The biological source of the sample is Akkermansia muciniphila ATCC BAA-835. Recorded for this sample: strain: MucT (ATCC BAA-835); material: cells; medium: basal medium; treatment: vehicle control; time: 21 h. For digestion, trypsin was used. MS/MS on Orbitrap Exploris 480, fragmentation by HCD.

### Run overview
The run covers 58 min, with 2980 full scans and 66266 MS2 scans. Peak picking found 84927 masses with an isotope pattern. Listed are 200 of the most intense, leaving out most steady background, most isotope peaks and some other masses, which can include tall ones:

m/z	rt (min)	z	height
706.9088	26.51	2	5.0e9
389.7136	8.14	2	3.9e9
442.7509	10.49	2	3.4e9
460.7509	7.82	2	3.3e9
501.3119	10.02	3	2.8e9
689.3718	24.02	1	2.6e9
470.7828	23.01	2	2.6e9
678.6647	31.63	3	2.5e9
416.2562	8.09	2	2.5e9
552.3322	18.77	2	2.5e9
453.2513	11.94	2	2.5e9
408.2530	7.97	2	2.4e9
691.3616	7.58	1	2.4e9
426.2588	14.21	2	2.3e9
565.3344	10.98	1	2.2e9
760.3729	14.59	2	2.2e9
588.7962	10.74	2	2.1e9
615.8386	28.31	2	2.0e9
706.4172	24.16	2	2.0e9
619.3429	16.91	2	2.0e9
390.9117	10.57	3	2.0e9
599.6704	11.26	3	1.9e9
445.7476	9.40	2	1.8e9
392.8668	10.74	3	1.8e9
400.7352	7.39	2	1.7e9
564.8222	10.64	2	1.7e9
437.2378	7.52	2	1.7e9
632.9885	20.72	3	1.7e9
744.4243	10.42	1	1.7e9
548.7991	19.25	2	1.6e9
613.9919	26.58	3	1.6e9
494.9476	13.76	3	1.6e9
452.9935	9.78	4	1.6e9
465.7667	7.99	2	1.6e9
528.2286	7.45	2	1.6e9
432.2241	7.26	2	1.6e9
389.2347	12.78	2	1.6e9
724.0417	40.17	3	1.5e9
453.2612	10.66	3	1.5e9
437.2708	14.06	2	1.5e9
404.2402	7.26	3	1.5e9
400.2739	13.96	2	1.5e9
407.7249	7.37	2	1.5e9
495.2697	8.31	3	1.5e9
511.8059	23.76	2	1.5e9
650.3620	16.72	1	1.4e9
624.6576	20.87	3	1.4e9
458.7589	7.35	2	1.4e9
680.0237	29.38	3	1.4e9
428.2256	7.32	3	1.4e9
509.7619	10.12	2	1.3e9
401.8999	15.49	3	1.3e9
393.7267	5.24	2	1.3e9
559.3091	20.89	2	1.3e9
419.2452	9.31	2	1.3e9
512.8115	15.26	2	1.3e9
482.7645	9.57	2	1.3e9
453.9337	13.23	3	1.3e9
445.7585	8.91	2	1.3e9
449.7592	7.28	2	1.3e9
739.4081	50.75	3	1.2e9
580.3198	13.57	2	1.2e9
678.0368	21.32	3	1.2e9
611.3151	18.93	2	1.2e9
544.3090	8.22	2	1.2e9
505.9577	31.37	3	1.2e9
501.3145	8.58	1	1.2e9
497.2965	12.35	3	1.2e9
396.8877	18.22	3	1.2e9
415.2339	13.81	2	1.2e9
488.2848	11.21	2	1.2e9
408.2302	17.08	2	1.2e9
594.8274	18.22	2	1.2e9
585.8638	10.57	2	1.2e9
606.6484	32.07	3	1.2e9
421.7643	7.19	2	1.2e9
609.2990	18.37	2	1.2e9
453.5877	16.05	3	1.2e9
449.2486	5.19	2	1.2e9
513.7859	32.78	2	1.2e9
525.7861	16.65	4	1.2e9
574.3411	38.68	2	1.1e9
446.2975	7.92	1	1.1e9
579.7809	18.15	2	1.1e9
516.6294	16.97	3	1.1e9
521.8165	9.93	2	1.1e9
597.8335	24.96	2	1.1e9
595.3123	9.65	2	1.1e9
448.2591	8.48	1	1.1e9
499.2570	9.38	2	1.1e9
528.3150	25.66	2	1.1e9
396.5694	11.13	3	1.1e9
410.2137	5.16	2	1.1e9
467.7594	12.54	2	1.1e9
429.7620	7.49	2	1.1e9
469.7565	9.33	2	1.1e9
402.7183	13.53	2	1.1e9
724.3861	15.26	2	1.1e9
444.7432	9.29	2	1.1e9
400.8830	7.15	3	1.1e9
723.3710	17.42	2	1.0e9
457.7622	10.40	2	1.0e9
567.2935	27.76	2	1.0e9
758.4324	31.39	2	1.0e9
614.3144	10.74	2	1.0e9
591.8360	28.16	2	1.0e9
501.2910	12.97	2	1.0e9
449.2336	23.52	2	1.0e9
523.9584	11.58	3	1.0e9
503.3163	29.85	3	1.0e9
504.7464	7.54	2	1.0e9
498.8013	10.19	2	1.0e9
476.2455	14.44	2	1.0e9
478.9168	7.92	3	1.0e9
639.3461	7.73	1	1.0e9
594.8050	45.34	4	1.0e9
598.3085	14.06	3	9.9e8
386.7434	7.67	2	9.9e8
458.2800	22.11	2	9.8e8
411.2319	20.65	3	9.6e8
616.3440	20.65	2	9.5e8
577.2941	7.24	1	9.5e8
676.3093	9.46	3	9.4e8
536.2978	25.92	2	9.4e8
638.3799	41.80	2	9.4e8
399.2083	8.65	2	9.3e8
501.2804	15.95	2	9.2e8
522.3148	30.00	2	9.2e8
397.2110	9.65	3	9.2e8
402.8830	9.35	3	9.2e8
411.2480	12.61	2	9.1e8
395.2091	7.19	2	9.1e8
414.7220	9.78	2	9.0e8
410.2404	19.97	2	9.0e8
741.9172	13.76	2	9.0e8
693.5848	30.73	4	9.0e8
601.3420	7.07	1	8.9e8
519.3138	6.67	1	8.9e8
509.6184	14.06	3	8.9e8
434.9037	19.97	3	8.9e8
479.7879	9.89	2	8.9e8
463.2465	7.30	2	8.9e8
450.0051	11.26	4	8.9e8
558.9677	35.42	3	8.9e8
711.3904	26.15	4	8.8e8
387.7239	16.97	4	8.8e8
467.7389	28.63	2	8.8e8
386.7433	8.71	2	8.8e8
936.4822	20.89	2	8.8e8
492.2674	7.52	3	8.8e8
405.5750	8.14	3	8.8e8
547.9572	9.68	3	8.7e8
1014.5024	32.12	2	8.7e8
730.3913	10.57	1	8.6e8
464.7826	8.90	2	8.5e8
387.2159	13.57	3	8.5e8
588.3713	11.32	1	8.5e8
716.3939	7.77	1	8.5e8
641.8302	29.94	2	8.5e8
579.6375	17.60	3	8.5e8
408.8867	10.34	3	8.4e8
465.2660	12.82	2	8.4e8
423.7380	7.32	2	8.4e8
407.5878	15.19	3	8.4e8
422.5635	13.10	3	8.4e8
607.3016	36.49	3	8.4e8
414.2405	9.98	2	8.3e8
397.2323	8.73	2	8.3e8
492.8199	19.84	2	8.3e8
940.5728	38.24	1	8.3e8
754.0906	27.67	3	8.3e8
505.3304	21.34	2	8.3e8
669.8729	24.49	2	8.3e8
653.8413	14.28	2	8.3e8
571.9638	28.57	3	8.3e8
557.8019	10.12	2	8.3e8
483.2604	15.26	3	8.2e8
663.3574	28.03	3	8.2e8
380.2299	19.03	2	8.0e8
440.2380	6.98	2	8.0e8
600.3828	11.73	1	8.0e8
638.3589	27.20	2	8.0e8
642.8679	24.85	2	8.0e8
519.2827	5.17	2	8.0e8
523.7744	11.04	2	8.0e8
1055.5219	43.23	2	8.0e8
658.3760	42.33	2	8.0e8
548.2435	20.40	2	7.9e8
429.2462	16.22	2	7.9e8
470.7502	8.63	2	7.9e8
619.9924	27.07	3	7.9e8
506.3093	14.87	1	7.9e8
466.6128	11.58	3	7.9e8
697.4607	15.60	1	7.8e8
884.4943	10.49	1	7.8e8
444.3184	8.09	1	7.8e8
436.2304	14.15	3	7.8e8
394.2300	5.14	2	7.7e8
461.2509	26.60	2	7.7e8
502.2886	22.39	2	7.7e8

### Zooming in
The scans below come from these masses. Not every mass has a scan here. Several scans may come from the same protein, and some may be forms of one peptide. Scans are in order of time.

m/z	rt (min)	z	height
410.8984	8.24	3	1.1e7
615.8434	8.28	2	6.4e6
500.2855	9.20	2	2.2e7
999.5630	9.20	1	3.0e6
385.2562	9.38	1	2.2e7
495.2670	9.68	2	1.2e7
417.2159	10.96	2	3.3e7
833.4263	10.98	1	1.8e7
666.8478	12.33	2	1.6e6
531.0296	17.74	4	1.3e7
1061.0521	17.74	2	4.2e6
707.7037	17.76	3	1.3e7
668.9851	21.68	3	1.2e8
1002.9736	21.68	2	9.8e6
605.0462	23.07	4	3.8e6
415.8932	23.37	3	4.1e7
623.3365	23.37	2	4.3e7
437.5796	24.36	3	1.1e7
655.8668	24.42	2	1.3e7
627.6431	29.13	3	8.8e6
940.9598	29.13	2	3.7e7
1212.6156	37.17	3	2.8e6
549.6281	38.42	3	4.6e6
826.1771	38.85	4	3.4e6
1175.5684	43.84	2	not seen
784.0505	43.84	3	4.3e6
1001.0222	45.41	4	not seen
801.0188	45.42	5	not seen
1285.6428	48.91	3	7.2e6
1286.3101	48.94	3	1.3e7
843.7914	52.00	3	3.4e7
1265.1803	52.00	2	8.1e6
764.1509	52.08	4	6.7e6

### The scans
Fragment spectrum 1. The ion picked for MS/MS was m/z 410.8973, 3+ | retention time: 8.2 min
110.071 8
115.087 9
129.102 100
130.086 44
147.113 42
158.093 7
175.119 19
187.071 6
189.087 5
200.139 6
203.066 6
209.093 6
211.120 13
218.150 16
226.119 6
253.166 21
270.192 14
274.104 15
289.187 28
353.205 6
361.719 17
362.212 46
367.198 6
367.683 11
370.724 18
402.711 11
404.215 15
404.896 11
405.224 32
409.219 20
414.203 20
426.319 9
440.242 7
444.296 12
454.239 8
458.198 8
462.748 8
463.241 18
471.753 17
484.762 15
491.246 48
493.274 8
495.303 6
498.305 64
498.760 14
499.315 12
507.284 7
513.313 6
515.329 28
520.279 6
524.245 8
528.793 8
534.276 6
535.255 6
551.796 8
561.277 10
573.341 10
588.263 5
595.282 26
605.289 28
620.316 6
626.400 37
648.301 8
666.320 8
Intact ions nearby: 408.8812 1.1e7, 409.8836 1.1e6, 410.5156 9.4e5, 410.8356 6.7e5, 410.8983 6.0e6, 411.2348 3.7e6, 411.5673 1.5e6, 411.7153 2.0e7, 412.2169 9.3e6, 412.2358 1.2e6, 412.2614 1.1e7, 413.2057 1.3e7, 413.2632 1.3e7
Proposed peptide: LRLDKNSDAAK - 99%
From: Tetratricopeptide repeat protein (Amuc_0965, B2UQR2)
Fragment ions: 129.102 (y1-18), 130.086 (y1-17), 147.113 (y1), 187.071 (int DA), 200.139 (y2-18), 203.066 (int SD), 218.150 (y2), 253.166 (b2-17), 270.192 (b2), 274.104 (int SDA), 289.187 (y3), 361.719 (b6-18^2+), 362.212 (b6-17^2+), 367.198 (y7^2+), 370.724 (b6^2+), 404.215 (y4), 404.896 (parent-18^3+), 405.224 (parent-17^3+), 462.748 (b8-18^2+), 463.241 (b8-17^2+), 471.753 (b8^2+), 491.246 (y5), 498.305 (b4), 498.760 (b9-17^2+), 513.313 (int RLDK), 534.276 (b10-17^2+), 588.263 (y6-17), 605.289 (y6), 626.400 (b5)
Probably mixed in: ARADFSR, 2+, precursor 411.72. Ions: 175.119 (y1), 409.219 (y3), 524.245 (y4), 561.277 (b5), 595.282 (y5)

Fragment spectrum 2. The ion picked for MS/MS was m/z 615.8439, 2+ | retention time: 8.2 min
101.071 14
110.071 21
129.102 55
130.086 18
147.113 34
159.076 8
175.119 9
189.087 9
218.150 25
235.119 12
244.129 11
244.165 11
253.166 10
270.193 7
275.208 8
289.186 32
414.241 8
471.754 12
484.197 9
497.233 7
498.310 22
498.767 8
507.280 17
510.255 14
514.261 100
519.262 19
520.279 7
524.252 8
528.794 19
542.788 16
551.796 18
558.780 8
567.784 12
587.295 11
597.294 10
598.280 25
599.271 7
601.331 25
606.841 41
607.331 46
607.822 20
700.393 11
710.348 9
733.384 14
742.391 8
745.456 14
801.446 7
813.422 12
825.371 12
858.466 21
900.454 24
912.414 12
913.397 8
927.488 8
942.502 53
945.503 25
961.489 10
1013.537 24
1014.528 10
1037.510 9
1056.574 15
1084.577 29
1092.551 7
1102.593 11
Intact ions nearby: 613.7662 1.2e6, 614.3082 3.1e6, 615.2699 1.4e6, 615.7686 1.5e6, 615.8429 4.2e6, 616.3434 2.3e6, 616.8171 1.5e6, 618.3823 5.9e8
The same neutral mass as scan 1, at another charge and at about the same time. The peaks in common include scan 1's b2, b4, b8^2+, y1, y2 and y3.
Proposed peptide: LRLDKNSDAAK - 99%
From: Tetratricopeptide repeat protein (Amuc_0965, B2UQR2)
Fragment ions: 129.102 (y1-18), 130.086 (y1-17), 147.113 (y1), 218.150 (y2), 253.166 (b2-17), 270.193 (b2), 289.186 (y3), 414.241 (b7^2+), 471.754 (b8^2+), 498.310 (b4), 507.280 (b9^2+), 542.788 (b10^2+), 606.841 (parent-18^2+), 607.331 (parent-17^2+), 733.384 (y7), 942.502 (b8), 961.489 (y9), 1013.537 (b9), 1056.574 (a10), 1084.577 (b10)

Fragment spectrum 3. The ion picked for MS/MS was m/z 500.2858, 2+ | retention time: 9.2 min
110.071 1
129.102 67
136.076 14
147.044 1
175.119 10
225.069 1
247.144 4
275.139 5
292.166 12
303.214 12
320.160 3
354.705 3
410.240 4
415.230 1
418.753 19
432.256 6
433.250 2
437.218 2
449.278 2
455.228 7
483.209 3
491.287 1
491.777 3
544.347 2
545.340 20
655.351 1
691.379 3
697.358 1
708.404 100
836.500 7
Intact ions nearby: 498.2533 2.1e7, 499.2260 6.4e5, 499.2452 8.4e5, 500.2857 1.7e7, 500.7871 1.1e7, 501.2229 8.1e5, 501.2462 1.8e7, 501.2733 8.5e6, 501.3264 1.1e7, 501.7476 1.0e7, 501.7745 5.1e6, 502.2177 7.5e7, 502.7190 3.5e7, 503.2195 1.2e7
Proposed peptide: YKYLEKR - 99%
From: Tetratricopeptide repeat protein (Amuc_0965, B2UQR2)
Fragment ions: 136.076 (immonium Y), 175.119 (y1), 275.139 (b2-17), 292.166 (b2), 303.214 (y2), 354.705 (y5^2+), 410.240 (y6-17^2+), 415.230 (y3-17), 418.753 (y6^2+), 432.256 (y3), 437.218 (b3-18), 455.228 (b3), 491.777 (parent-17^2+), 545.340 (y4), 691.379 (y5-17), 697.358 (b5), 708.404 (y5), 836.500 (y6)

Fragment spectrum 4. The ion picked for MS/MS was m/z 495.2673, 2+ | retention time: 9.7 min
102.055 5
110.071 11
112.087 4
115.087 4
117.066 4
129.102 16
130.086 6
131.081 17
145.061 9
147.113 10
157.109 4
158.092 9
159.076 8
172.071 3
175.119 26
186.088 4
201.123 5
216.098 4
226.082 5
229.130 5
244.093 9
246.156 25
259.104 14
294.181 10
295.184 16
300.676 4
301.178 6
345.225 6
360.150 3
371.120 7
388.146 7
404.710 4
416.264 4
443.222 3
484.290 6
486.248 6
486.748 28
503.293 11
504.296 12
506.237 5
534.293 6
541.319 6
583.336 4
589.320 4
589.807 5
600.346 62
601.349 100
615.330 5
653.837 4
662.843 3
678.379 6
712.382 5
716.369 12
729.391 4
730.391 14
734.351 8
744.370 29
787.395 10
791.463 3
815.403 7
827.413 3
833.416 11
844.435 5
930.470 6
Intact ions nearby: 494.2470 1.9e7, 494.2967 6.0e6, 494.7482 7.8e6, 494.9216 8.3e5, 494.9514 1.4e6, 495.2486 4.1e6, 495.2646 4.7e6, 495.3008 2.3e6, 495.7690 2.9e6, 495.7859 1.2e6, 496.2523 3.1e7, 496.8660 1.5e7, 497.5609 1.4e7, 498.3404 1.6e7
Proposed peptide: RVVEMEAR - 90%
From: Tetratricopeptide repeat protein (Amuc_0965, B2UQR2)
Fragment ions: 102.055 (immonium E), 112.087 (immonium R-17), 157.109 (y1-18), 158.092 (y1-17), 175.119 (y1), 229.130 (y2-17), 246.156 (y2), 484.290 (b4), 486.748 (parent-17^2+), 506.237 (y4), 615.330 (b5), 734.351 (y6), 744.370 (b6), 815.403 (b7), 833.416 (y7)
Probably mixed in: SGNEPSAGIR, 2+, precursor 494.25. Ions: 145.061 (b2), 259.104 (b3), 345.225 (y3), 388.146 (b4), 416.264 (y4), 503.293 (y5), 600.346 (y6), 729.391 (y7)

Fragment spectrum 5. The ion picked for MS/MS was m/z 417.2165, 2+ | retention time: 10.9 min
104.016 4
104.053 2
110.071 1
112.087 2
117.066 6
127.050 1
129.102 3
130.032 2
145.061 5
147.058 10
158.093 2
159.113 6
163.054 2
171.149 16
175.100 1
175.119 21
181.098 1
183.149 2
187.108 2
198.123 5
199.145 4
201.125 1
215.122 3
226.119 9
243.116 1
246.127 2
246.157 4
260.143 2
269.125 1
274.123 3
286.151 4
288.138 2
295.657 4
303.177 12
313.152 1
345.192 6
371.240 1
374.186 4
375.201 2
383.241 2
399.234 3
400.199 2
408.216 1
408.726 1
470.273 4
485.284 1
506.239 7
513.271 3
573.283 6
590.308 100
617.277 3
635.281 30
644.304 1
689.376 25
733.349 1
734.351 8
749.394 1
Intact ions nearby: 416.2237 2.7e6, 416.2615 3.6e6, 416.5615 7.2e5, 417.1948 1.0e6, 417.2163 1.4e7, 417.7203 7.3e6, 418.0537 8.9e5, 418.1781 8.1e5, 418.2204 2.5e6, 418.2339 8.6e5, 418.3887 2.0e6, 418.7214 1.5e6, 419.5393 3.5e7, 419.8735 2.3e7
Compared with scan 4, this peptide measures about 156.10 Da lighter. The peaks in common include scan 4's y1, y2, y4 and y6.
Proposed peptide: VVEMEAR - 90%
From: Tetratricopeptide repeat protein (Amuc_0965, B2UQR2)
Fragment ions: 104.053 (immonium M), 112.087 (immonium R-17), 158.093 (y1-17), 171.149 (a2), 175.119 (y1), 199.145 (b2), 246.157 (y2), 375.201 (y3), 506.239 (y4), 617.277 (y5-18), 635.281 (y5), 734.351 (y6)

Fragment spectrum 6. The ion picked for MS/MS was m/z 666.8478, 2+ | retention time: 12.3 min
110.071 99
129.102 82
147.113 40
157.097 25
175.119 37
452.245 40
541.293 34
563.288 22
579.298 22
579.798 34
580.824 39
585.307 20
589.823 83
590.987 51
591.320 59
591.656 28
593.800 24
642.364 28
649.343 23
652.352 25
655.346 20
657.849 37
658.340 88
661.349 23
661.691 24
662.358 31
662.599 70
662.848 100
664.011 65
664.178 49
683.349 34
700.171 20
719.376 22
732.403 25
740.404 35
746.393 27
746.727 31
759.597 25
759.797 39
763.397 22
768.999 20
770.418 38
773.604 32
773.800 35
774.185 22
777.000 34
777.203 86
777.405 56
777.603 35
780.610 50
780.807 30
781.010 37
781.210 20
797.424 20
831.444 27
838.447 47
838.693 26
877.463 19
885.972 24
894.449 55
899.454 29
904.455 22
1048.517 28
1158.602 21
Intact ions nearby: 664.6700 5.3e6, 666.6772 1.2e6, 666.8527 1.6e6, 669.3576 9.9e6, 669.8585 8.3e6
Proposed peptide: GDRAKLEEC(+71.04)LK - 35%
From: Tetratricopeptide repeat protein (Amuc_0965, B2UQR2), if the peptide is right
Fragment ions: 129.102 (y1-18), 147.113 (y1), 563.288 (y4), 580.824 (y9^2+), 593.800 (b10^2+), 657.849 (parent-18^2+), 658.340 (parent-17^2+), 770.418 (b7), 899.454 (b8)

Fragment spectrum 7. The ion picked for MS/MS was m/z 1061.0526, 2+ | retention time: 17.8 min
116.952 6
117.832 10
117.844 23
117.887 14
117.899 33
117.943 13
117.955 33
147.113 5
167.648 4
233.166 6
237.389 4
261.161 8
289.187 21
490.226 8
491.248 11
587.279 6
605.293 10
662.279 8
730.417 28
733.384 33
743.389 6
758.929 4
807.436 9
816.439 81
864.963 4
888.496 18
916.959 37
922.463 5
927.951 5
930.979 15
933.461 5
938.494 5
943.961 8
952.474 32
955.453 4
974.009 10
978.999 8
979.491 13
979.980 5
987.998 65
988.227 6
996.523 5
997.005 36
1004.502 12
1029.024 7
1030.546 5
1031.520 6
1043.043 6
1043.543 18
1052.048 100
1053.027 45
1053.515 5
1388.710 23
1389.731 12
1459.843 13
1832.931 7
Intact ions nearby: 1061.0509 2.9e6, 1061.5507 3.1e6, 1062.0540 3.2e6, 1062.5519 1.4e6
Compared with scan 2, this peptide measures about 890.42 Da heavier. The peaks in common include that scan's y1, y3 and y7. Shifted by that mass, divided by the ion's charge: that scan's b4 to 1388.710 (b12 here), b8 to 1832.931 (b16 here), b8^2+ to 916.959 (b16^2+ here), b9^2+ to 952.474 (b17^2+ here), b10^2+ to 987.998 (b18^2+ here).
Proposed peptide: LFNDGDTKLRLDKNSDAAK - 99%
From: Tetratricopeptide repeat protein (Amuc_0965, B2UQR2)
Fragment ions: 147.113 (y1), 233.166 (a2), 261.161 (b2), 289.187 (y3), 490.226 (b4), 491.248 (y5), 587.279 (y6-18), 605.293 (y6), 662.279 (b6), 730.417 (y13^2+), 733.384 (y7), 807.436 (y15-18^2+), 816.439 (y15^2+), 864.963 (y16-18^2+), 916.959 (b16^2+), 922.463 (y17-17^2+), 930.979 (y17^2+), 943.961 (b17-17^2+), 952.474 (b17^2+), 978.999 (b18-18^2+), 979.491 (b18-17^2+), 987.998 (b18^2+), 1004.502 (b9), 1052.048 (parent-18^2+), 1388.710 (b12), 1459.843 (y13), 1832.931 (b16)

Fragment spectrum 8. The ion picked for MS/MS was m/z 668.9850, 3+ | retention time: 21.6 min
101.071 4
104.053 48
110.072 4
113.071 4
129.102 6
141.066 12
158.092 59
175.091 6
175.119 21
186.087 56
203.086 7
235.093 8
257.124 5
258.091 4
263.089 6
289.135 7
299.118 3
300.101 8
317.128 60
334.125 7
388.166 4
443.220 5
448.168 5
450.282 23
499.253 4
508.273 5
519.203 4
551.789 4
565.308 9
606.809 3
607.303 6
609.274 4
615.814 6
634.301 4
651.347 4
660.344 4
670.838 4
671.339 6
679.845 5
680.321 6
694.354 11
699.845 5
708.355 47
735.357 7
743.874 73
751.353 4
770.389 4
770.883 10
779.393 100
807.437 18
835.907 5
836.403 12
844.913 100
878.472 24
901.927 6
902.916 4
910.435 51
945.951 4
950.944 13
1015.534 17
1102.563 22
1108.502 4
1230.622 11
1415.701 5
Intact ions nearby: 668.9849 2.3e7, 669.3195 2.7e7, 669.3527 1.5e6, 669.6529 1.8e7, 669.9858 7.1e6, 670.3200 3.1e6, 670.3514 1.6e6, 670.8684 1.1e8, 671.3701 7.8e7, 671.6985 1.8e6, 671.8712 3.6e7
Proposed peptide: NAMMAAGQQSHALEDFKR - 99%
From: Tetratricopeptide repeat protein (Amuc_0965, B2UQR2)
Fragment ions: 101.071 (immonium Q), 104.053 (immonium M), 110.072 (immonium H), 158.092 (a2), 175.091 (int AM-28), 175.119 (y1), 186.087 (b2), 203.086 (int AM), 235.093 (int MM-28), 257.124 (int QQ), 263.089 (int MM), 289.135 (a3), 299.118 (b3-18), 300.101 (b3-17), 317.128 (b3), 334.125 (int AMM), 448.168 (b4), 450.282 (y3), 508.273 (y8^2+), 519.203 (b5), 551.789 (y9^2+), 565.308 (y4), 606.809 (y10-18^2+), 607.303 (y10-17^2+), 615.814 (y10^2+), 670.838 (y11-18^2+), 671.339 (y11-18^2+ 13C), 679.845 (y11^2+), 694.354 (y5), 699.845 (y12-17^2+), 708.355 (y12^2+), 735.357 (y13-17^2+), 743.874 (y13^2+), 770.389 (y14-18^2+), 770.883 (y14-17^2+), 779.393 (y14^2+), 807.437 (y6), 835.907 (y15-18^2+), 836.403 (y15-17^2+), 844.913 (y15^2+), 878.472 (y7), 901.927 (y16-17^2+), 910.435 (y16^2+), 945.951 (y17^2+), 1015.534 (y8), 1102.563 (y9), 1230.622 (y10), 1415.701 (y12)

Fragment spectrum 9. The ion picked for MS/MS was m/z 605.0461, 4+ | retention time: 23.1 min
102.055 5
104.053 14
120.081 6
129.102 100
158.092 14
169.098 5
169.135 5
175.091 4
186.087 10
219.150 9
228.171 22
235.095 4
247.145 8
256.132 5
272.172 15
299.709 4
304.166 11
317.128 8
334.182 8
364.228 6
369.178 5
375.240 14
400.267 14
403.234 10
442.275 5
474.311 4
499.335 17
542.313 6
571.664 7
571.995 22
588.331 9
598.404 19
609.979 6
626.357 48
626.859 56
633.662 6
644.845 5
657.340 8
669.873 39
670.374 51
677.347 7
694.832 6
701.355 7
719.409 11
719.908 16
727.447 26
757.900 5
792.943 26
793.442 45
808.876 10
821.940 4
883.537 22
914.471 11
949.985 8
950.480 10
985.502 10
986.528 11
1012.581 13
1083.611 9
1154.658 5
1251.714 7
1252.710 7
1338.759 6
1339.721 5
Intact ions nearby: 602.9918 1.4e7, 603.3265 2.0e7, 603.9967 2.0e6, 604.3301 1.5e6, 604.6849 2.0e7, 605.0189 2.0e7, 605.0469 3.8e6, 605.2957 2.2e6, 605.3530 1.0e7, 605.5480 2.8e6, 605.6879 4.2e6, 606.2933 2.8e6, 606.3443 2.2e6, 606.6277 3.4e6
Compared with scan 8, the neutral mass is about 412.22 Da heavier. Recurring here: scan 8's b2 and b3. Shifted by that mass, divided by the ion's charge: scan 8's y9^2+ to 757.900 (y12^2+ here), y10^2+ to 821.940 (y13^2+ here), y12^2+ to 914.471 (y15^2+ here), y13^2+ to 949.985 (y16^2+ here), y14^2+ to 985.502 (y17^2+ here).
Proposed peptide: NAMMAAGQQSHALEDFKRFHK - 90%
From: Tetratricopeptide repeat protein (Amuc_0965, B2UQR2)
Fragment ions: 102.055 (immonium E), 104.053 (immonium M), 120.081 (immonium F), 129.102 (y1-18), 158.092 (a2), 186.087 (b2), 317.128 (b3), 609.979 (y15^3+), 633.662 (y16^3+), 657.340 (y17^3+), 757.900 (y12^2+), 821.940 (y13^2+), 914.471 (y15^2+), 949.985 (y16^2+), 950.480 (y16^2+ 13C), 985.502 (y17^2+)
Probably mixed in: VKFVSPAAEGVEVVKPR, 3+, precursor 604.69. Ions: 228.171 (b2), 272.172 (y2), 375.240 (b3), 400.267 (y3), 474.311 (b4), 499.335 (y4), 598.404 (y5), 727.447 (y6), 883.537 (y8), 986.528 (b10), 1012.581 (y9), 1083.611 (y10), 1154.658 (y11), 1251.714 (y12)

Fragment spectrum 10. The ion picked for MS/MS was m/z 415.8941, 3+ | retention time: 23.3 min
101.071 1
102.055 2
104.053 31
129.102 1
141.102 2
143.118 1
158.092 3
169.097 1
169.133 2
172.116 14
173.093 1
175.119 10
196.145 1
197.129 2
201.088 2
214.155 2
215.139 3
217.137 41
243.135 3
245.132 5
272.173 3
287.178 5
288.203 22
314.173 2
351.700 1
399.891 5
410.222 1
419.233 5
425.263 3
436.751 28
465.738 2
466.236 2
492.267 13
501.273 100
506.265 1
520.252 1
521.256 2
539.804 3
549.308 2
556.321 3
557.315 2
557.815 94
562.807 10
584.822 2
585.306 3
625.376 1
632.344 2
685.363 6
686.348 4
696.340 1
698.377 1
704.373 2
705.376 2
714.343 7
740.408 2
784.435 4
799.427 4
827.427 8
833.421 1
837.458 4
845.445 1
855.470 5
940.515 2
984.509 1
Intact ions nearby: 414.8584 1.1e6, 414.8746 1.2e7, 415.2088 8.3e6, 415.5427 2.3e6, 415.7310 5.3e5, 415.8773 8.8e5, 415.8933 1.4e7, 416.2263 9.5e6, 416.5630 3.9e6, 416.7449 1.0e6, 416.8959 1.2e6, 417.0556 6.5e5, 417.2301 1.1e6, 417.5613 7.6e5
Proposed peptide: MLEAVEREIR - 99%
From: Tetratricopeptide repeat protein (Amuc_0965, B2UQR2)
Fragment ions: 102.055 (immonium E), 104.053 (immonium M), 158.092 (y1-17), 173.093 (int EA-28), 175.119 (y1), 201.088 (int EA), 215.139 (int LE-28), 217.137 (a2), 243.135 (int LE), 245.132 (b2), 287.178 (y4^2+), 288.203 (y2), 314.173 (int LEA), 351.700 (y5^2+), 410.222 (parent-17^3+), 436.751 (y7^2+), 492.267 (y8-18^2+), 501.273 (y8^2+), 556.321 (y4-17), 557.815 (y9^2+), 685.363 (y5-17), 784.435 (y6-17), 855.470 (y7-17), 984.509 (y8-17)
Probably mixed in: QLPAPDSIHIR, 3+, precursor 416.24. Ions: 425.263 (y3), 625.376 (y5), 740.408 (y6), 837.458 (y7)

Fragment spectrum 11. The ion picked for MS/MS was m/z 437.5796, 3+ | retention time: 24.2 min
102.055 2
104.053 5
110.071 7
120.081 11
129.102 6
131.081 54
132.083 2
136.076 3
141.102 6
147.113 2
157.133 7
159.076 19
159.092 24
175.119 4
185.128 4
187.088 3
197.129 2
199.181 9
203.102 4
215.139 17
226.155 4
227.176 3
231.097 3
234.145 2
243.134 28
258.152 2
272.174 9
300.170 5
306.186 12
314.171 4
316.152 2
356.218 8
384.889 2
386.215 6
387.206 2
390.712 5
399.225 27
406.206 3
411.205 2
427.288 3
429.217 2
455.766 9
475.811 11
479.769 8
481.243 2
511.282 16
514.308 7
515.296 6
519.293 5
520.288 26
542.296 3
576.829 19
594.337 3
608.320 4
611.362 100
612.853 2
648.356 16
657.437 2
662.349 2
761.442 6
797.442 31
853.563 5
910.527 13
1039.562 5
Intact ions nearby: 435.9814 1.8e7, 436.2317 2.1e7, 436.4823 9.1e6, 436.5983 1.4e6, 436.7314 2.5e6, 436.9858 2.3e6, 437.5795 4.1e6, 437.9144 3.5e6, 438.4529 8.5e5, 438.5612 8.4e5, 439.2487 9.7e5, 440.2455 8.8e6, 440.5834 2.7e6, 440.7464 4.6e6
Proposed peptide: SAIEIWPKNPR - 99%
From: Tetratricopeptide repeat protein (Amuc_0965, B2UQR2)
Fragment ions: 102.055 (immonium E), 131.081 (a2), 157.133 (int AI-28), 159.076 (b2), 159.092 (immonium W), 175.119 (y1), 185.128 (int AI), 215.139 (int IE-28), 226.155 (int PK), 243.134 (int IE), 272.174 (y2), 300.170 (int IW), 306.186 (y5^2+), 314.171 (int AIE), 356.218 (int IEI), 384.889 (y9^3+), 386.215 (y3), 390.712 (y6-17^2+), 399.225 (y6^2+), 455.766 (y7^2+), 511.282 (b9-18^2+), 514.308 (y4), 520.288 (b9^2+), 542.296 (int IEIW), 576.829 (y9^2+), 594.337 (y5-17), 611.362 (y5), 797.442 (y6), 910.527 (y7), 1039.562 (b9)

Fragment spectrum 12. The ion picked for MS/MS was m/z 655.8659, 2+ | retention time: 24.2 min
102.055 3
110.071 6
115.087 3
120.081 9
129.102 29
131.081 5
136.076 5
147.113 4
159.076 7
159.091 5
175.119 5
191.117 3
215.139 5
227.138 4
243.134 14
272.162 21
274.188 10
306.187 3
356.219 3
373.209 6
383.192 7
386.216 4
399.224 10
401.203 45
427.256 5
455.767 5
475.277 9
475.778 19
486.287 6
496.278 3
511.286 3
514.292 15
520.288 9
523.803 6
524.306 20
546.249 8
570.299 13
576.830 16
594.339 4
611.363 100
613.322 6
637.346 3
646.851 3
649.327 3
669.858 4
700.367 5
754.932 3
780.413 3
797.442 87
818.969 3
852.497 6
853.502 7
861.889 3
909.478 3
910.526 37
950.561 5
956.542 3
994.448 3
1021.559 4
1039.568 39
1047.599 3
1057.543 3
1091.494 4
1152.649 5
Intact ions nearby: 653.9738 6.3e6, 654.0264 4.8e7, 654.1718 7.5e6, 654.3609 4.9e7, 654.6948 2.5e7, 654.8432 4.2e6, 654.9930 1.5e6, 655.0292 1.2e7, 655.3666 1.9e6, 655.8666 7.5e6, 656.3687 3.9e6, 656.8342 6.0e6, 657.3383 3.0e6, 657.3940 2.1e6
The same neutral mass as scan 11, at another charge and at about the same time. Recurring here: scan 11's y3, y5, y5^2+, y6, y6^2+, y7, y7^2+ and y9^2+.
Proposed peptide: SAIEIWPKNPR - 99%
From: Tetratricopeptide repeat protein (Amuc_0965, B2UQR2)
Fragment ions: 102.055 (immonium E), 131.081 (a2), 159.076 (b2), 159.091 (immonium W), 175.119 (y1), 215.139 (int IE-28), 243.134 (int IE), 272.162 (b3), 306.187 (y5^2+), 356.219 (int IEI), 373.209 (a4), 383.192 (b4-18), 386.216 (y3), 399.224 (y6^2+), 401.203 (b4), 427.256 (int AIEI), 455.767 (y7^2+), 496.278 (b5-18), 514.292 (b5), 520.288 (b9^2+), 576.830 (y9^2+), 594.339 (y5-17), 611.363 (y5), 646.851 (parent-18^2+), 700.367 (b6), 780.413 (y6-17), 797.442 (y6), 910.526 (y7), 1021.559 (b9-18), 1039.568 (b9), 1152.649 (y9)

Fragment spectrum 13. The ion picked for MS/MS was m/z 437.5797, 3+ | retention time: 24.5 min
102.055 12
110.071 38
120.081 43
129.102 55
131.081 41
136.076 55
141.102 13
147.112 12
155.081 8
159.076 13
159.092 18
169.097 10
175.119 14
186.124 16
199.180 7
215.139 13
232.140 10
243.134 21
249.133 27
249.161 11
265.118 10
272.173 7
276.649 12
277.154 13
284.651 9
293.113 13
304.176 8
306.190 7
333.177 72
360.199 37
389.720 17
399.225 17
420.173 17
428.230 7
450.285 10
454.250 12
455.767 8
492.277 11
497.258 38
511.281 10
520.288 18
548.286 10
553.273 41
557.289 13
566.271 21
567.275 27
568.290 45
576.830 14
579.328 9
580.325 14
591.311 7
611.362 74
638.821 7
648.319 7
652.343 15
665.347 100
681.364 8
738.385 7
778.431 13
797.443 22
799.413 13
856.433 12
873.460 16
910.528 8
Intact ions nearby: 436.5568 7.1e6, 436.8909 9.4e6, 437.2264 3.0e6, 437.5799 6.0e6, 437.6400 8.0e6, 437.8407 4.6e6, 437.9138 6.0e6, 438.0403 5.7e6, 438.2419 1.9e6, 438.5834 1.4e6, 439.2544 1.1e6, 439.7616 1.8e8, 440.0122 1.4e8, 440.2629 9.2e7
Same neutral mass as scan 12, in a different charge state and at about the same time. The peaks in common include that scan's b9^2+, y1, y5, y6, y6^2+, y7, y7^2+ and y9^2+.
Proposed peptide: SAIEIWPKNPR - 99%
From: Tetratricopeptide repeat protein (Amuc_0965, B2UQR2)
Fragment ions: 102.055 (immonium E), 131.081 (a2), 159.076 (b2), 159.092 (immonium W), 175.119 (y1), 272.173 (y2), 399.225 (y6^2+), 455.767 (y7^2+), 511.281 (b9-18^2+), 520.288 (b9^2+), 576.830 (y9^2+), 611.362 (y5), 797.443 (y6), 910.528 (y7)
Probably mixed in: QAVRDVFGKEYLLPAHQGR, 5+, precursor 437.64. Ions: 232.140 (y2), 360.199 (y3), 497.258 (y4), 665.347 (y6), 778.431 (y7), 873.460 (b8)

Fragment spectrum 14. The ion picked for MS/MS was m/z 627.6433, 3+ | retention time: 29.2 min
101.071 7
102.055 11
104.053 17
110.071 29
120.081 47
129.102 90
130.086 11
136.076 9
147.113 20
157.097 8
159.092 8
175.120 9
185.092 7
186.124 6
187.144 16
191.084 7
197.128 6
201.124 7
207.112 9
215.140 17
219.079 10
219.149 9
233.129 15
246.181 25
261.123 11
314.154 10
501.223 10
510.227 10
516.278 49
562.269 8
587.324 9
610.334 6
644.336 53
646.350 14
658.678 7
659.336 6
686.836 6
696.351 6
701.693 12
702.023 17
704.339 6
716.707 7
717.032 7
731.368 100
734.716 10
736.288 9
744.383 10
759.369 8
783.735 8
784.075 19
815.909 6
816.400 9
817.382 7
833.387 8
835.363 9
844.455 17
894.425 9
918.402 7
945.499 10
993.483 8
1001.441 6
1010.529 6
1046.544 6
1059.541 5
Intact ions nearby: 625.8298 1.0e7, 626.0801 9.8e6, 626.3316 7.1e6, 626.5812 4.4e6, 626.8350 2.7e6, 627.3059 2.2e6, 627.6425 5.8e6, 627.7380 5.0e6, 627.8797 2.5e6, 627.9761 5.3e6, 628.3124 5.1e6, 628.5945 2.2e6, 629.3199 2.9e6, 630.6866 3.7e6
Proposed peptide: MSLMESGVTTISGAPSGQK - 99%
From: Tetratricopeptide repeat protein (Amuc_0965, B2UQR2)
Fragment ions: 101.071 (immonium Q), 102.055 (immonium E), 104.053 (immonium M), 129.102 (y1-18), 130.086 (y1-17), 147.113 (y1), 191.084 (a2), 219.079 (b2), 314.154 (b3-18), 516.278 (y5), 644.336 (y7), 731.368 (y8), 835.363 (b8), 844.455 (y9), 918.402 (b9-18), 945.499 (y10), 1046.544 (y11)

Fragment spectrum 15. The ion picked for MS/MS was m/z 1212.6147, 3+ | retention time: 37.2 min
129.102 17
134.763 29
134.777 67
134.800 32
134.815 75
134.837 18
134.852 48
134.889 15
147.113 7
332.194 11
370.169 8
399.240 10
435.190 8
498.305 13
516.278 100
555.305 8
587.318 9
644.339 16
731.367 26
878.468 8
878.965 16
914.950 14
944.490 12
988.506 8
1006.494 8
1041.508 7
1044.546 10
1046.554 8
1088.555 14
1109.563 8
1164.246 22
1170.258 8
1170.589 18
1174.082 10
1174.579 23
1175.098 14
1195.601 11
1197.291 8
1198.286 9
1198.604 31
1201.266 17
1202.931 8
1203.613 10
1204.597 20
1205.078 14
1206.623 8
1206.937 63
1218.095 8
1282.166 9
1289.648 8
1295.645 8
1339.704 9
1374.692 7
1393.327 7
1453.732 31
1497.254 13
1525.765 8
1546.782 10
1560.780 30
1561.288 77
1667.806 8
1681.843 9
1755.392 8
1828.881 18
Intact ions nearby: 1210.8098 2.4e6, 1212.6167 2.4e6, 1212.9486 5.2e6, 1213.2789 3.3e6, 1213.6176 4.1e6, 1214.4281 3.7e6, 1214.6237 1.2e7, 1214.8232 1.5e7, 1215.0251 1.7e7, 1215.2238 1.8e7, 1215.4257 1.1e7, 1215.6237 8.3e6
Relative to scan 14, the neutral mass is about 1754.91 Da heavier. Shared peaks include scan 14's y1, y5, y7, y8 and y11.
Proposed peptide: MLEAVEREIRSNAQKMSLMESGVTTISGAPSGQK - 90%
From: Tetratricopeptide repeat protein (Amuc_0965, B2UQR2)
Fragment ions: 129.102 (y1-18), 147.113 (y1), 332.194 (y3), 516.278 (y5), 587.318 (y6), 644.339 (y7), 731.367 (y8), 878.468 (b15^2+), 878.965 (b15^2+ 13C), 1046.554 (y11), 1109.563 (b19^2+), 1174.082 (b20^2+), 1174.579 (b20^2+ 13C), 1205.078 (y24^2+), 1206.623 (parent-18^3+), 1206.937 (parent-17^3+), 1295.645 (b23^2+), 1339.704 (y26^2+), 1546.782 (y29^2+), 1560.780 (b29^2+), 1561.288 (b29^2+ 13C)

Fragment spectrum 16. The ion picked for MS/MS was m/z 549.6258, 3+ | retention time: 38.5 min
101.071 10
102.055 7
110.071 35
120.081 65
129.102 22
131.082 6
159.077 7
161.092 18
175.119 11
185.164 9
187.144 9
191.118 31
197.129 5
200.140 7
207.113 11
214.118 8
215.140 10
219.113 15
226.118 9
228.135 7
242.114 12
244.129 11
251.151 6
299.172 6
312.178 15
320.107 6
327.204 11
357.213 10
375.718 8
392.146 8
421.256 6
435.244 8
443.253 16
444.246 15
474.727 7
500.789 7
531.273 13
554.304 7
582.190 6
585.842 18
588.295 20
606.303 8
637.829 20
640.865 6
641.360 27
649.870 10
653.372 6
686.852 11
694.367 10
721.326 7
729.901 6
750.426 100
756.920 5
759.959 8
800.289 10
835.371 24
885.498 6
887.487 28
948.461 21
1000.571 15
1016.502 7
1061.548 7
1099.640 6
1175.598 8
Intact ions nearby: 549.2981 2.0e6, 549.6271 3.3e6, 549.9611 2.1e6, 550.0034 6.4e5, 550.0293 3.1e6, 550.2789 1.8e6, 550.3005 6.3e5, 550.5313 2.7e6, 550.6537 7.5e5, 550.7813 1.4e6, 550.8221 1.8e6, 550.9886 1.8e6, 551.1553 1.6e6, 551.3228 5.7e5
Proposed peptide: ASTLVNLLNDAEKCR - 99%
From: Tetratricopeptide repeat protein (Amuc_0965, B2UQR2)
Fragment ions: 102.055 (immonium E), 131.082 (a2), 159.077 (b2), 175.119 (y1), 242.114 (b3-18), 327.204 (int LVN), 474.727 (y8^2+), 531.273 (y9^2+), 588.295 (y10^2+), 606.303 (y5), 637.829 (y11^2+), 694.367 (y12^2+), 721.326 (y6), 835.371 (y7), 948.461 (y8), 1061.548 (y9), 1175.598 (y10)
Probably mixed in: AFCSFEDVQAVIHPVLEHR, 4+, precursor 550.03. Ions: 219.113 (b2), 312.178 (y2), 554.304 (y4), 653.372 (y5), 750.426 (y6), 800.289 (b7), 887.487 (y7), 1000.571 (y8), 1099.640 (y9)

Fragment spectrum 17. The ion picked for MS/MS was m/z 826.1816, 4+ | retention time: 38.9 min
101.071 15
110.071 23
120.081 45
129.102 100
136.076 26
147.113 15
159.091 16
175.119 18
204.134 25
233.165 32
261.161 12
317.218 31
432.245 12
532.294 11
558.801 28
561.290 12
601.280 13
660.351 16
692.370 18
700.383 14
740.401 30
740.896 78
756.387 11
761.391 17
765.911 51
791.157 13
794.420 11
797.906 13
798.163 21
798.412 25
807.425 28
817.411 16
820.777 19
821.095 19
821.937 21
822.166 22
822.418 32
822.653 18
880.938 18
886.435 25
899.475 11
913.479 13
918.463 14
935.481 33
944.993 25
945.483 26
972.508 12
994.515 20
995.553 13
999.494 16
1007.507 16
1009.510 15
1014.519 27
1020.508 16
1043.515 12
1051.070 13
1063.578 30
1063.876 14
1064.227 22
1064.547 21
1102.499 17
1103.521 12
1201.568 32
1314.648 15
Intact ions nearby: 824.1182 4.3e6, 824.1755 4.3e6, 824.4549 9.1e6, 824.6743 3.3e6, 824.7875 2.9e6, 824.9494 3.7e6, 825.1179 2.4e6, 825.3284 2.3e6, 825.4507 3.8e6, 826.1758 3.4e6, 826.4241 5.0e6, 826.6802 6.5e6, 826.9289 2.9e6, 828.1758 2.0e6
Proposed peptide: IFDNQHEFAVLVKDDPELQKQFVEDLGK - 90%
From: Tetratricopeptide repeat protein (Amuc_0965, B2UQR2)
Fragment ions: 101.071 (immonium Q), 110.071 (immonium H), 120.081 (immonium F), 129.102 (y1-18), 147.113 (y1), 204.134 (y2), 233.165 (a2), 261.161 (b2), 317.218 (y3), 432.245 (y4), 532.294 (y9^2+), 561.290 (y5), 601.280 (b10^2+), 660.351 (y6), 765.911 (y13^2+), 797.906 (y27^4+), 798.163 (y27^4+ 13C), 798.412 (y27^4+ 13C2), 807.425 (y7), 880.938 (y15^2+), 886.435 (b15^2+), 918.463 (y8-17), 935.481 (y8), 944.993 (y16^2+), 994.515 (y17^2+), 999.494 (b17^2+), 1014.519 (y26^3+), 1051.070 (y18^2+), 1063.578 (y9), 1102.499 (b9), 1201.568 (b10), 1314.648 (b11)

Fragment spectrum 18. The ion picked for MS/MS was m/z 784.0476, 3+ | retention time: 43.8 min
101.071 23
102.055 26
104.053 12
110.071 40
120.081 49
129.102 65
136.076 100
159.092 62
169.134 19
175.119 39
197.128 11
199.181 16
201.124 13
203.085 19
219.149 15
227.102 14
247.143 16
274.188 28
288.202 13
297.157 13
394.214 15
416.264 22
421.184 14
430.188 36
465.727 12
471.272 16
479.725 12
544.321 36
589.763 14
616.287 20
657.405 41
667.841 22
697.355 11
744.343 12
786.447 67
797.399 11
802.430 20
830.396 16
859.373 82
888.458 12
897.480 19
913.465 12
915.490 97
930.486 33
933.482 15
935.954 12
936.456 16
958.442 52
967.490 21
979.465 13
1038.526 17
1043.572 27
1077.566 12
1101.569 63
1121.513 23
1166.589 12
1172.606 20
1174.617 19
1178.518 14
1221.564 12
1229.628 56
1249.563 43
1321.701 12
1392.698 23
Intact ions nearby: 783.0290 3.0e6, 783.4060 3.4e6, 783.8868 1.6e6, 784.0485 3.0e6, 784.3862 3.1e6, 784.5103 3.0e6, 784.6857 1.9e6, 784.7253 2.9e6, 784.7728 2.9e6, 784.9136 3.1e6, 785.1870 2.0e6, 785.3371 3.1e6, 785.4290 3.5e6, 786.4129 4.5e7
Proposed peptide: QREAMQDVYGAWEELQQLR - 99%
From: Tetratricopeptide repeat protein (Amuc_0965, B2UQR2)
Fragment ions: 101.071 (a1), 102.055 (immonium E), 104.053 (immonium M), 136.076 (immonium Y), 159.092 (immonium W), 175.119 (y1), 203.085 (int AM), 288.202 (y2), 416.264 (y3), 421.184 (b7-18^2+), 430.188 (b7^2+), 479.725 (b8^2+), 544.321 (y4), 589.763 (b10^2+), 616.287 (b5), 657.405 (y5), 744.343 (b6), 786.447 (y6), 859.373 (b7), 897.480 (y7-18), 915.490 (y7), 958.442 (b8), 1101.569 (y8), 1121.513 (b9), 1172.606 (y9), 1178.518 (b10), 1221.564 (a11), 1229.628 (y10), 1249.563 (b11), 1392.698 (y11)

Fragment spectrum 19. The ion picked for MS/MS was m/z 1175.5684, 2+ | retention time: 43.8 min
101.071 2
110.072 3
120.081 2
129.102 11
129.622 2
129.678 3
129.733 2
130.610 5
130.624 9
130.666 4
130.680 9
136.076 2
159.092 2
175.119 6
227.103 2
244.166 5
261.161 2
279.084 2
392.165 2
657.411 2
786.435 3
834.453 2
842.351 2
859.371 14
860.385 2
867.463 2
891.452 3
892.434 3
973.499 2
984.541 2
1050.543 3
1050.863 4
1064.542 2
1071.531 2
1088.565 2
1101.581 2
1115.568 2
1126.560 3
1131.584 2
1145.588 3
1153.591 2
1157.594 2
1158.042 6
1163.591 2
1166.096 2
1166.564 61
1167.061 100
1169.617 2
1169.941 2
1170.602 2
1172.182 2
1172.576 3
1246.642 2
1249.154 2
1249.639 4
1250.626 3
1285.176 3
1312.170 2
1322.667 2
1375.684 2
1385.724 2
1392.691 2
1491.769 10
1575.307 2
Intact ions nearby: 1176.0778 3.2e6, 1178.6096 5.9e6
The same neutral mass as scan 18, at another charge and at about the same time. The peaks in common include scan 18's b7, y1, y5, y6, y8 and y11.
Proposed peptide: QREAMQDVYGAWEELQQLR - 90%
From: Tetratricopeptide repeat protein (Amuc_0965, B2UQR2)
Fragment ions: 101.071 (a1), 136.076 (immonium Y), 159.092 (immonium W), 175.119 (y1), 657.411 (y5), 786.435 (y6), 842.351 (b7-17), 859.371 (b7), 1101.581 (y8), 1166.564 (parent-18^2+), 1167.061 (parent-17^2+), 1375.684 (y11-17), 1392.691 (y11), 1491.769 (y12)

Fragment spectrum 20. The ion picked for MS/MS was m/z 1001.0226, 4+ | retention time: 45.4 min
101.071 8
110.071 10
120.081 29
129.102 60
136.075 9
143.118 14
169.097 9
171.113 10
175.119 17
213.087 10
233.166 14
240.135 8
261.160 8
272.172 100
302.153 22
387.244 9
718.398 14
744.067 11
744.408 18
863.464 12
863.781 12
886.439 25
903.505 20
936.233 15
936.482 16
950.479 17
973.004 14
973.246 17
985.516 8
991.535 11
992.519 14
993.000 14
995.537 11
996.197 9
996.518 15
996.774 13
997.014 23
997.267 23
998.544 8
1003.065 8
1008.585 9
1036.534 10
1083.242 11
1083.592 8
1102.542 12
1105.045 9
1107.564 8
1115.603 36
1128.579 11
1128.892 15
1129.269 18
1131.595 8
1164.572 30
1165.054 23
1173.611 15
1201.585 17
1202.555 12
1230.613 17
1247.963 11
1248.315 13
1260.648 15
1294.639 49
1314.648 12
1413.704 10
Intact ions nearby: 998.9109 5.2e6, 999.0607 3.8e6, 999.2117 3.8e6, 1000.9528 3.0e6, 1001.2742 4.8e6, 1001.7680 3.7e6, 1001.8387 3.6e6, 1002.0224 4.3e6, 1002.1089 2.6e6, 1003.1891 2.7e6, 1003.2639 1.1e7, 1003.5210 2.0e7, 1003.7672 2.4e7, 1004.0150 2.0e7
Relative to scan 17, the neutral mass is about 699.36 Da heavier. Recurring here: that scan's b2, b10, b11 and b15^2+. Shifted by that mass, divided by the ion's charge: that scan's y2 to 903.505 (y8 here), y5 to 1260.648 (y11 here), y13^2+ to 1115.603 (y19^2+ here), y15^2+ to 1230.613 (y21^2+ here).
Proposed peptide: IFDNQHEFAVLVKDDPELQKQFVEDLGKMAVIER - 90%
From: Tetratricopeptide repeat protein (Amuc_0965, B2UQR2)
Fragment ions: 101.071 (immonium Q), 110.071 (immonium H), 120.081 (immonium F), 175.119 (y1), 233.166 (a2), 261.160 (b2), 302.153 (int MAV), 718.398 (y6), 744.067 (y19^3+), 744.408 (y19^3+ 13C), 863.464 (y22^3+), 886.439 (b15^2+), 903.505 (y8), 996.518 (parent-18^4+), 996.774 (parent-17^4+), 1115.603 (y19^2+), 1128.579 (y29^3+), 1201.585 (b10), 1230.613 (y21^2+), 1260.648 (y11), 1314.648 (b11), 1413.704 (b12)

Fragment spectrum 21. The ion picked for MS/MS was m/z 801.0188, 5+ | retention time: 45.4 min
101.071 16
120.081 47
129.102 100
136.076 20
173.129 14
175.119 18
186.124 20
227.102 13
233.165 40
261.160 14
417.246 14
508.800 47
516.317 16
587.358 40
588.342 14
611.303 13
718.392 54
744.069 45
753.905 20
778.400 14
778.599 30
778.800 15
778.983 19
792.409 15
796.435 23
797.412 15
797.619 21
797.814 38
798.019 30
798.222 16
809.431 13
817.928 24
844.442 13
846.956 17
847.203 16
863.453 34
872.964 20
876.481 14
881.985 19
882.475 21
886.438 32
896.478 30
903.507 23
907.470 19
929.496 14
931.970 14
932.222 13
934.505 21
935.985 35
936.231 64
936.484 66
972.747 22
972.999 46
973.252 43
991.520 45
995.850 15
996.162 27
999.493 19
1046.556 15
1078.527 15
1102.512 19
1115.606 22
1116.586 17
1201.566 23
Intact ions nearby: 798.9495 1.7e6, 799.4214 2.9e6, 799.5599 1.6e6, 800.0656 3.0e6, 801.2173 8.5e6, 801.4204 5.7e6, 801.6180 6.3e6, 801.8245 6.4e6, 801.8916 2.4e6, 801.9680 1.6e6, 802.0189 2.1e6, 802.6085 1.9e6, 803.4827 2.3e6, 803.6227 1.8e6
The same neutral mass as scan 20, at another charge and at about the same time. Shared peaks include scan 20's b10, b15^2+, y1, y6, y8, y19^2+, y19^3+ and y22^3+.
Proposed peptide: IFDNQHEFAVLVKDDPELQKQFVEDLGKMAVIER - 99%
From: Tetratricopeptide repeat protein (Amuc_0965, B2UQR2)
Fragment ions: 101.071 (immonium Q), 120.081 (immonium F), 175.119 (y1), 186.124 (int GK), 227.102 (int PE), 233.165 (a2), 261.160 (b2), 417.246 (y3), 508.800 (y9^2+), 516.317 (y4), 587.358 (y5), 718.392 (y6), 744.069 (y19^3+), 753.905 (y13^2+), 778.400 (y33^5+), 778.599 (y33^5+ 13C), 778.800 (y33^5+ 13C2), 797.412 (parent-18^5+), 797.619 (parent-17^5+), 797.814 (parent-17^5+ 13C), 798.019 (parent-17^5+ 13C2), 798.222 (parent-17^5+ 13C3), 809.431 (y14-17^2+), 817.928 (y14^2+), 863.453 (y22^3+), 872.964 (y15-18^2+), 881.985 (y15^2+), 886.438 (b15^2+), 896.478 (y23^3+), 903.507 (y8), 999.493 (b17^2+), 1102.512 (b9), 1115.606 (y19^2+), 1201.566 (b10)

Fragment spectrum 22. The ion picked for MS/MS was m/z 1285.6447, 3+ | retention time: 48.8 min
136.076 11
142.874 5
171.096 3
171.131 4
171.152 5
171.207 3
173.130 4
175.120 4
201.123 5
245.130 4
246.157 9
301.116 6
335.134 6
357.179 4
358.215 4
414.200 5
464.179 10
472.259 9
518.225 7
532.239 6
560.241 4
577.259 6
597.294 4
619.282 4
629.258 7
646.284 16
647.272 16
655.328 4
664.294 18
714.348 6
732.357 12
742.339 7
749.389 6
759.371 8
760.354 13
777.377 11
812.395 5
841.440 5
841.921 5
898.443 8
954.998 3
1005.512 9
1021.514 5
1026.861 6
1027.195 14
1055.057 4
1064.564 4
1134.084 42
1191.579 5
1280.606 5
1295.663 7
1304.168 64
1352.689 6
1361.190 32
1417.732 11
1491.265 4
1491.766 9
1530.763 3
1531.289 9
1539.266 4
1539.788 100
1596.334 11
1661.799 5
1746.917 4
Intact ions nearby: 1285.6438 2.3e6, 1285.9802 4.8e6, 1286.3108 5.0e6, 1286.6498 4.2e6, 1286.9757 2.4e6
Proposed peptide: SLYGNELPFLNPQDGTVTINGTTLNMGSFREIEAR - 50% / SLYGNEIPFLNPQDGTVTINGTTLNMGSFREIEAR - 50%
I/L variants: identical fragment masses.
From: Tetratricopeptide repeat protein (Amuc_0965, B2UQR2)
Fragment ions for the leading candidate: 136.076 (immonium Y), 173.130 (a2), 175.120 (y1), 201.123 (b2), 245.130 (int PF), 246.157 (y2), 301.116 (int GNE), 357.179 (int NEL), 358.215 (int LPF), 414.200 (int GNEL), 472.259 (int PFLN), 518.225 (b5-17), 646.284 (b6-18), 647.272 (b6-17), 655.328 (y11^2+), 664.294 (b6), 749.389 (a7), 759.371 (b7-18), 760.354 (b7-17), 777.377 (b7), 841.440 (y15^2+), 898.443 (y16^2+), 954.998 (y17^2+), 1005.512 (y18^2+), 1021.514 (b9), 1055.057 (y19^2+), 1064.564 (y9), 1134.084 (y21^2+), 1191.579 (y22^2+), 1295.663 (y24-17^2+), 1304.168 (y24^2+), 1352.689 (y25-17^2+), 1361.190 (y25^2+), 1417.732 (y26^2+), 1491.265 (y27^2+), 1491.766 (y27^2+ 13C), 1530.763 (y28-18^2+), 1531.289 (y28-17^2+), 1539.788 (y28^2+), 1596.334 (y29^2+)

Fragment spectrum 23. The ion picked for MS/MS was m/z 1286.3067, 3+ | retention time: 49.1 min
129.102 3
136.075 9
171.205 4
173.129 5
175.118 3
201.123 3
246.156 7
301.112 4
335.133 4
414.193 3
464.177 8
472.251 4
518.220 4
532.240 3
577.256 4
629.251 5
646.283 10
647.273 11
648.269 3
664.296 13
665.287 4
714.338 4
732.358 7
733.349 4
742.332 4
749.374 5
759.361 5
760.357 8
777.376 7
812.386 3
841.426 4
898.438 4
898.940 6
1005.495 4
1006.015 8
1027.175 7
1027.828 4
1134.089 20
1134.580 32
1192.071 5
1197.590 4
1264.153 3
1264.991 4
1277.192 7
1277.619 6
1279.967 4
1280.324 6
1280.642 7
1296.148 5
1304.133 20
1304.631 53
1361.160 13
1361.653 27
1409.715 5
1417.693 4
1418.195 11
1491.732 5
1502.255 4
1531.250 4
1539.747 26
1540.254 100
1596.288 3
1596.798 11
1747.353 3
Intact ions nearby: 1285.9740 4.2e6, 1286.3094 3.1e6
Proposed peptide: SLYGNELPFLNPQDGTVTINGSTLNM(+15.99)GSFREIEAR - 60%
From: a variant or close relative of Tetratricopeptide repeat protein (Amuc_0965, B2UQR2), if the peptide is right
Fragment ions: 136.075 (immonium Y), 173.129 (a2), 175.118 (y1), 201.123 (b2), 246.156 (y2), 301.112 (int GNE), 335.133 (int YGN), 464.177 (int YGNE), 472.251 (int PFLN), 518.220 (b5-17), 646.283 (b6-18), 664.296 (b6), 759.361 (b7-18), 760.357 (b7-17), 777.376 (b7), 1134.580 (b10), 1539.747 (y13), 1747.353 (y32^2+)

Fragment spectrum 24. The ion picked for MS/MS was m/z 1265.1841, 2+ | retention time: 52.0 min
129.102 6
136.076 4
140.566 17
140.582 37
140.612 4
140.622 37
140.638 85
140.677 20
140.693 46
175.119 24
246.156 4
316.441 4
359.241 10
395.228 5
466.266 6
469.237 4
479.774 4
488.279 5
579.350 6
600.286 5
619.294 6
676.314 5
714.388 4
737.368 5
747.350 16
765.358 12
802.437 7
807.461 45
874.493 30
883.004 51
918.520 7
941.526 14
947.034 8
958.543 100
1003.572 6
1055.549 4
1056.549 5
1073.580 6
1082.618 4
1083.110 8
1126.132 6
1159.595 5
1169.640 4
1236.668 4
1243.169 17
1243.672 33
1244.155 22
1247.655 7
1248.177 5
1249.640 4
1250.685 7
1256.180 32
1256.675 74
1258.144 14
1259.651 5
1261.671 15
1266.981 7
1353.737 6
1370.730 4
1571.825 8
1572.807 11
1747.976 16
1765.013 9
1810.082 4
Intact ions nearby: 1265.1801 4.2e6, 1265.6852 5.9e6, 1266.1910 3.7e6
Proposed peptide: MFSGTLGAPPTVAILDNLSRELAR - 99%
From: Tetratricopeptide repeat protein (Amuc_0965, B2UQR2)
Fragment ions: 175.119 (y1), 246.156 (y2), 359.241 (y3), 395.228 (int PPTV), 466.266 (int PPTVA), 488.279 (y4), 579.350 (int PPTVAI), 619.294 (b6-18), 676.314 (b7-18), 714.388 (y6-17), 737.368 (a8), 747.350 (b8-18), 765.358 (b8), 874.493 (y16-17^2+), 883.004 (y16^2+), 918.520 (y17^2+), 941.526 (y8-17), 947.034 (y18^2+), 958.543 (y8), 1003.572 (y19^2+), 1055.549 (y9-18), 1056.549 (y9-17), 1073.580 (y9), 1082.618 (y21^2+), 1126.132 (y22^2+), 1159.595 (b12), 1169.640 (y10-17), 1256.180 (parent-18^2+), 1256.675 (parent-17^2+), 1353.737 (y12-17), 1571.825 (b16), 1747.976 (y16-17), 1765.013 (y16)

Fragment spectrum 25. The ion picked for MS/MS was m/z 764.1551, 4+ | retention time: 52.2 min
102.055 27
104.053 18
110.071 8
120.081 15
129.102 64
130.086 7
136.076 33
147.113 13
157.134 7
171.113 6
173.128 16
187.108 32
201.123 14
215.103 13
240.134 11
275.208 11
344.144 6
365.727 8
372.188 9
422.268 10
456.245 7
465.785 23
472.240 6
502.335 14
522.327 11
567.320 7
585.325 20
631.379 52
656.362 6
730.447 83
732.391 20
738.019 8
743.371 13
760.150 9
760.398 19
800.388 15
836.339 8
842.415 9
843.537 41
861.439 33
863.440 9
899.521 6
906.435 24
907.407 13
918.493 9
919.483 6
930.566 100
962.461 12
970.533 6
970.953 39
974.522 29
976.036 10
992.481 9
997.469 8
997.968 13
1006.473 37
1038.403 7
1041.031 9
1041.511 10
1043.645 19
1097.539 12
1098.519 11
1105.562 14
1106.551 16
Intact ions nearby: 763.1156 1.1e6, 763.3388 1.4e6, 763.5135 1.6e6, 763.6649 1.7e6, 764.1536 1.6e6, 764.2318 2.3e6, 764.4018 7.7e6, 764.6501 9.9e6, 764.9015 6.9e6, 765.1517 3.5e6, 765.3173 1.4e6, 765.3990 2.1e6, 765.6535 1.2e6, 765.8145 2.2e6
Proposed peptide: DVEKLFELMNGKDYEEALSLVEALK(+42.01)K - 90%
From: a variant or close relative of Tetratricopeptide repeat protein (Amuc_0965, B2UQR2)
Fragment ions: 102.055 (immonium E), 104.053 (immonium M), 120.081 (immonium F), 129.102 (y1-18), 130.086 (y1-17), 136.076 (immonium Y), 147.113 (y1), 187.108 (a2), 215.103 (b2), 344.144 (b3), 472.240 (b4), 567.320 (b5-18), 585.325 (b5), 732.391 (b6), 738.019 (b19^3+), 861.439 (b7), 906.435 (b15^2+), 970.953 (b16^2+), 974.522 (b8), 997.469 (b17-18^2+), 997.968 (b17-17^2+), 1006.473 (b17^2+), 1105.562 (b9)

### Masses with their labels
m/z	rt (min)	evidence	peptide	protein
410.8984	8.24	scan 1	LRLDKNSDAAK	Tetratricopeptide repeat protein (B2UQR2)
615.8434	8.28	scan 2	LRLDKNSDAAK	Tetratricopeptide repeat protein (B2UQR2)
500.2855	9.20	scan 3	YKYLEKR	Tetratricopeptide repeat protein (B2UQR2)
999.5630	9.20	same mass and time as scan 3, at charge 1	YKYLEKR	Tetratricopeptide repeat protein (B2UQR2)
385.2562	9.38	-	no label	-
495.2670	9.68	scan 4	RVVEMEAR	Tetratricopeptide repeat protein (B2UQR2)
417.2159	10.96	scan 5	VVEMEAR	Tetratricopeptide repeat protein (B2UQR2)
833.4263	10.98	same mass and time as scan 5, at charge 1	VVEMEAR	Tetratricopeptide repeat protein (B2UQR2)
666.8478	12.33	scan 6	GDRAKLEEC(+71.04)LK (only a guess)	Tetratricopeptide repeat protein (B2UQR2), if the peptide is right
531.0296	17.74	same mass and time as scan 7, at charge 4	LFNDGDTKLRLDKNSDAAK	Tetratricopeptide repeat protein (B2UQR2)
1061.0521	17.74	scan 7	LFNDGDTKLRLDKNSDAAK	Tetratricopeptide repeat protein (B2UQR2)
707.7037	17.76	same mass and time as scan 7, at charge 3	LFNDGDTKLRLDKNSDAAK	Tetratricopeptide repeat protein (B2UQR2)
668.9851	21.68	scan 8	NAMMAAGQQSHALEDFKR	Tetratricopeptide repeat protein (B2UQR2)
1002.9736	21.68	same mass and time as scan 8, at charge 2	NAMMAAGQQSHALEDFKR	Tetratricopeptide repeat protein (B2UQR2)
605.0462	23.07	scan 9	NAMMAAGQQSHALEDFKRFHK	Tetratricopeptide repeat protein (B2UQR2)
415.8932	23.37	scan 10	MLEAVEREIR	Tetratricopeptide repeat protein (B2UQR2)
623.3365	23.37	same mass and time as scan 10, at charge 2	MLEAVEREIR	Tetratricopeptide repeat protein (B2UQR2)
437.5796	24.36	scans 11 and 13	SAIEIWPKNPR	Tetratricopeptide repeat protein (B2UQR2)
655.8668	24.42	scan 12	SAIEIWPKNPR	Tetratricopeptide repeat protein (B2UQR2)
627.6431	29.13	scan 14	MSLMESGVTTISGAPSGQK	Tetratricopeptide repeat protein (B2UQR2)
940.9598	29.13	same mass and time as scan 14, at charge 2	MSLMESGVTTISGAPSGQK	Tetratricopeptide repeat protein (B2UQR2)
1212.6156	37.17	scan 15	MLEAVEREIRSNAQKMSLMESGVTTISGAPSGQK	Tetratricopeptide repeat protein (B2UQR2)
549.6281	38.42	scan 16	ASTLVNLLNDAEKCR	Tetratricopeptide repeat protein (B2UQR2)
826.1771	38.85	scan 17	IFDNQHEFAVLVKDDPELQKQFVEDLGK	Tetratricopeptide repeat protein (B2UQR2)
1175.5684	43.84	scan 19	QREAMQDVYGAWEELQQLR	Tetratricopeptide repeat protein (B2UQR2)
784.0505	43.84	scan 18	QREAMQDVYGAWEELQQLR	Tetratricopeptide repeat protein (B2UQR2)
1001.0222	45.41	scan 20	IFDNQHEFAVLVKDDPELQKQFVEDLGKMAVIER	Tetratricopeptide repeat protein (B2UQR2)
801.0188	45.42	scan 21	IFDNQHEFAVLVKDDPELQKQFVEDLGKMAVIER	Tetratricopeptide repeat protein (B2UQR2)
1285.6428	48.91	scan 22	SLYGNELPFLNPQDGTVTINGTTLNMGSFREIEAR (I or L uncertain)	Tetratricopeptide repeat protein (B2UQR2)
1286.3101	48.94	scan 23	SLYGNELPFLNPQDGTVTINGSTLNM(+15.99)GSFREIEAR (uncertain)	a variant or close relative of Tetratricopeptide repeat protein (B2UQR2), if the peptide is right
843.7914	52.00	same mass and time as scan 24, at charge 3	MFSGTLGAPPTVAILDNLSRELAR	Tetratricopeptide repeat protein (B2UQR2)
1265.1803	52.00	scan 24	MFSGTLGAPPTVAILDNLSRELAR	Tetratricopeptide repeat protein (B2UQR2)
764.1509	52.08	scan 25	DVEKLFELMNGKDYEEALSLVEALK(+42.01)K	a variant or close relative of Tetratricopeptide repeat protein (B2UQR2)

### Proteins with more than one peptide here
- Scans 1, 2, 3, 4, 5, 7, 8, 9, 10, 11, 12, 13, 14, 15, 16, 17, 18, 19, 20, 21, 22, 24 and 25: 18 peptides of Tetratricopeptide repeat protein (Amuc_0965, B2UQR2) or of its close relatives. Scans 6 and 23 may belong here too.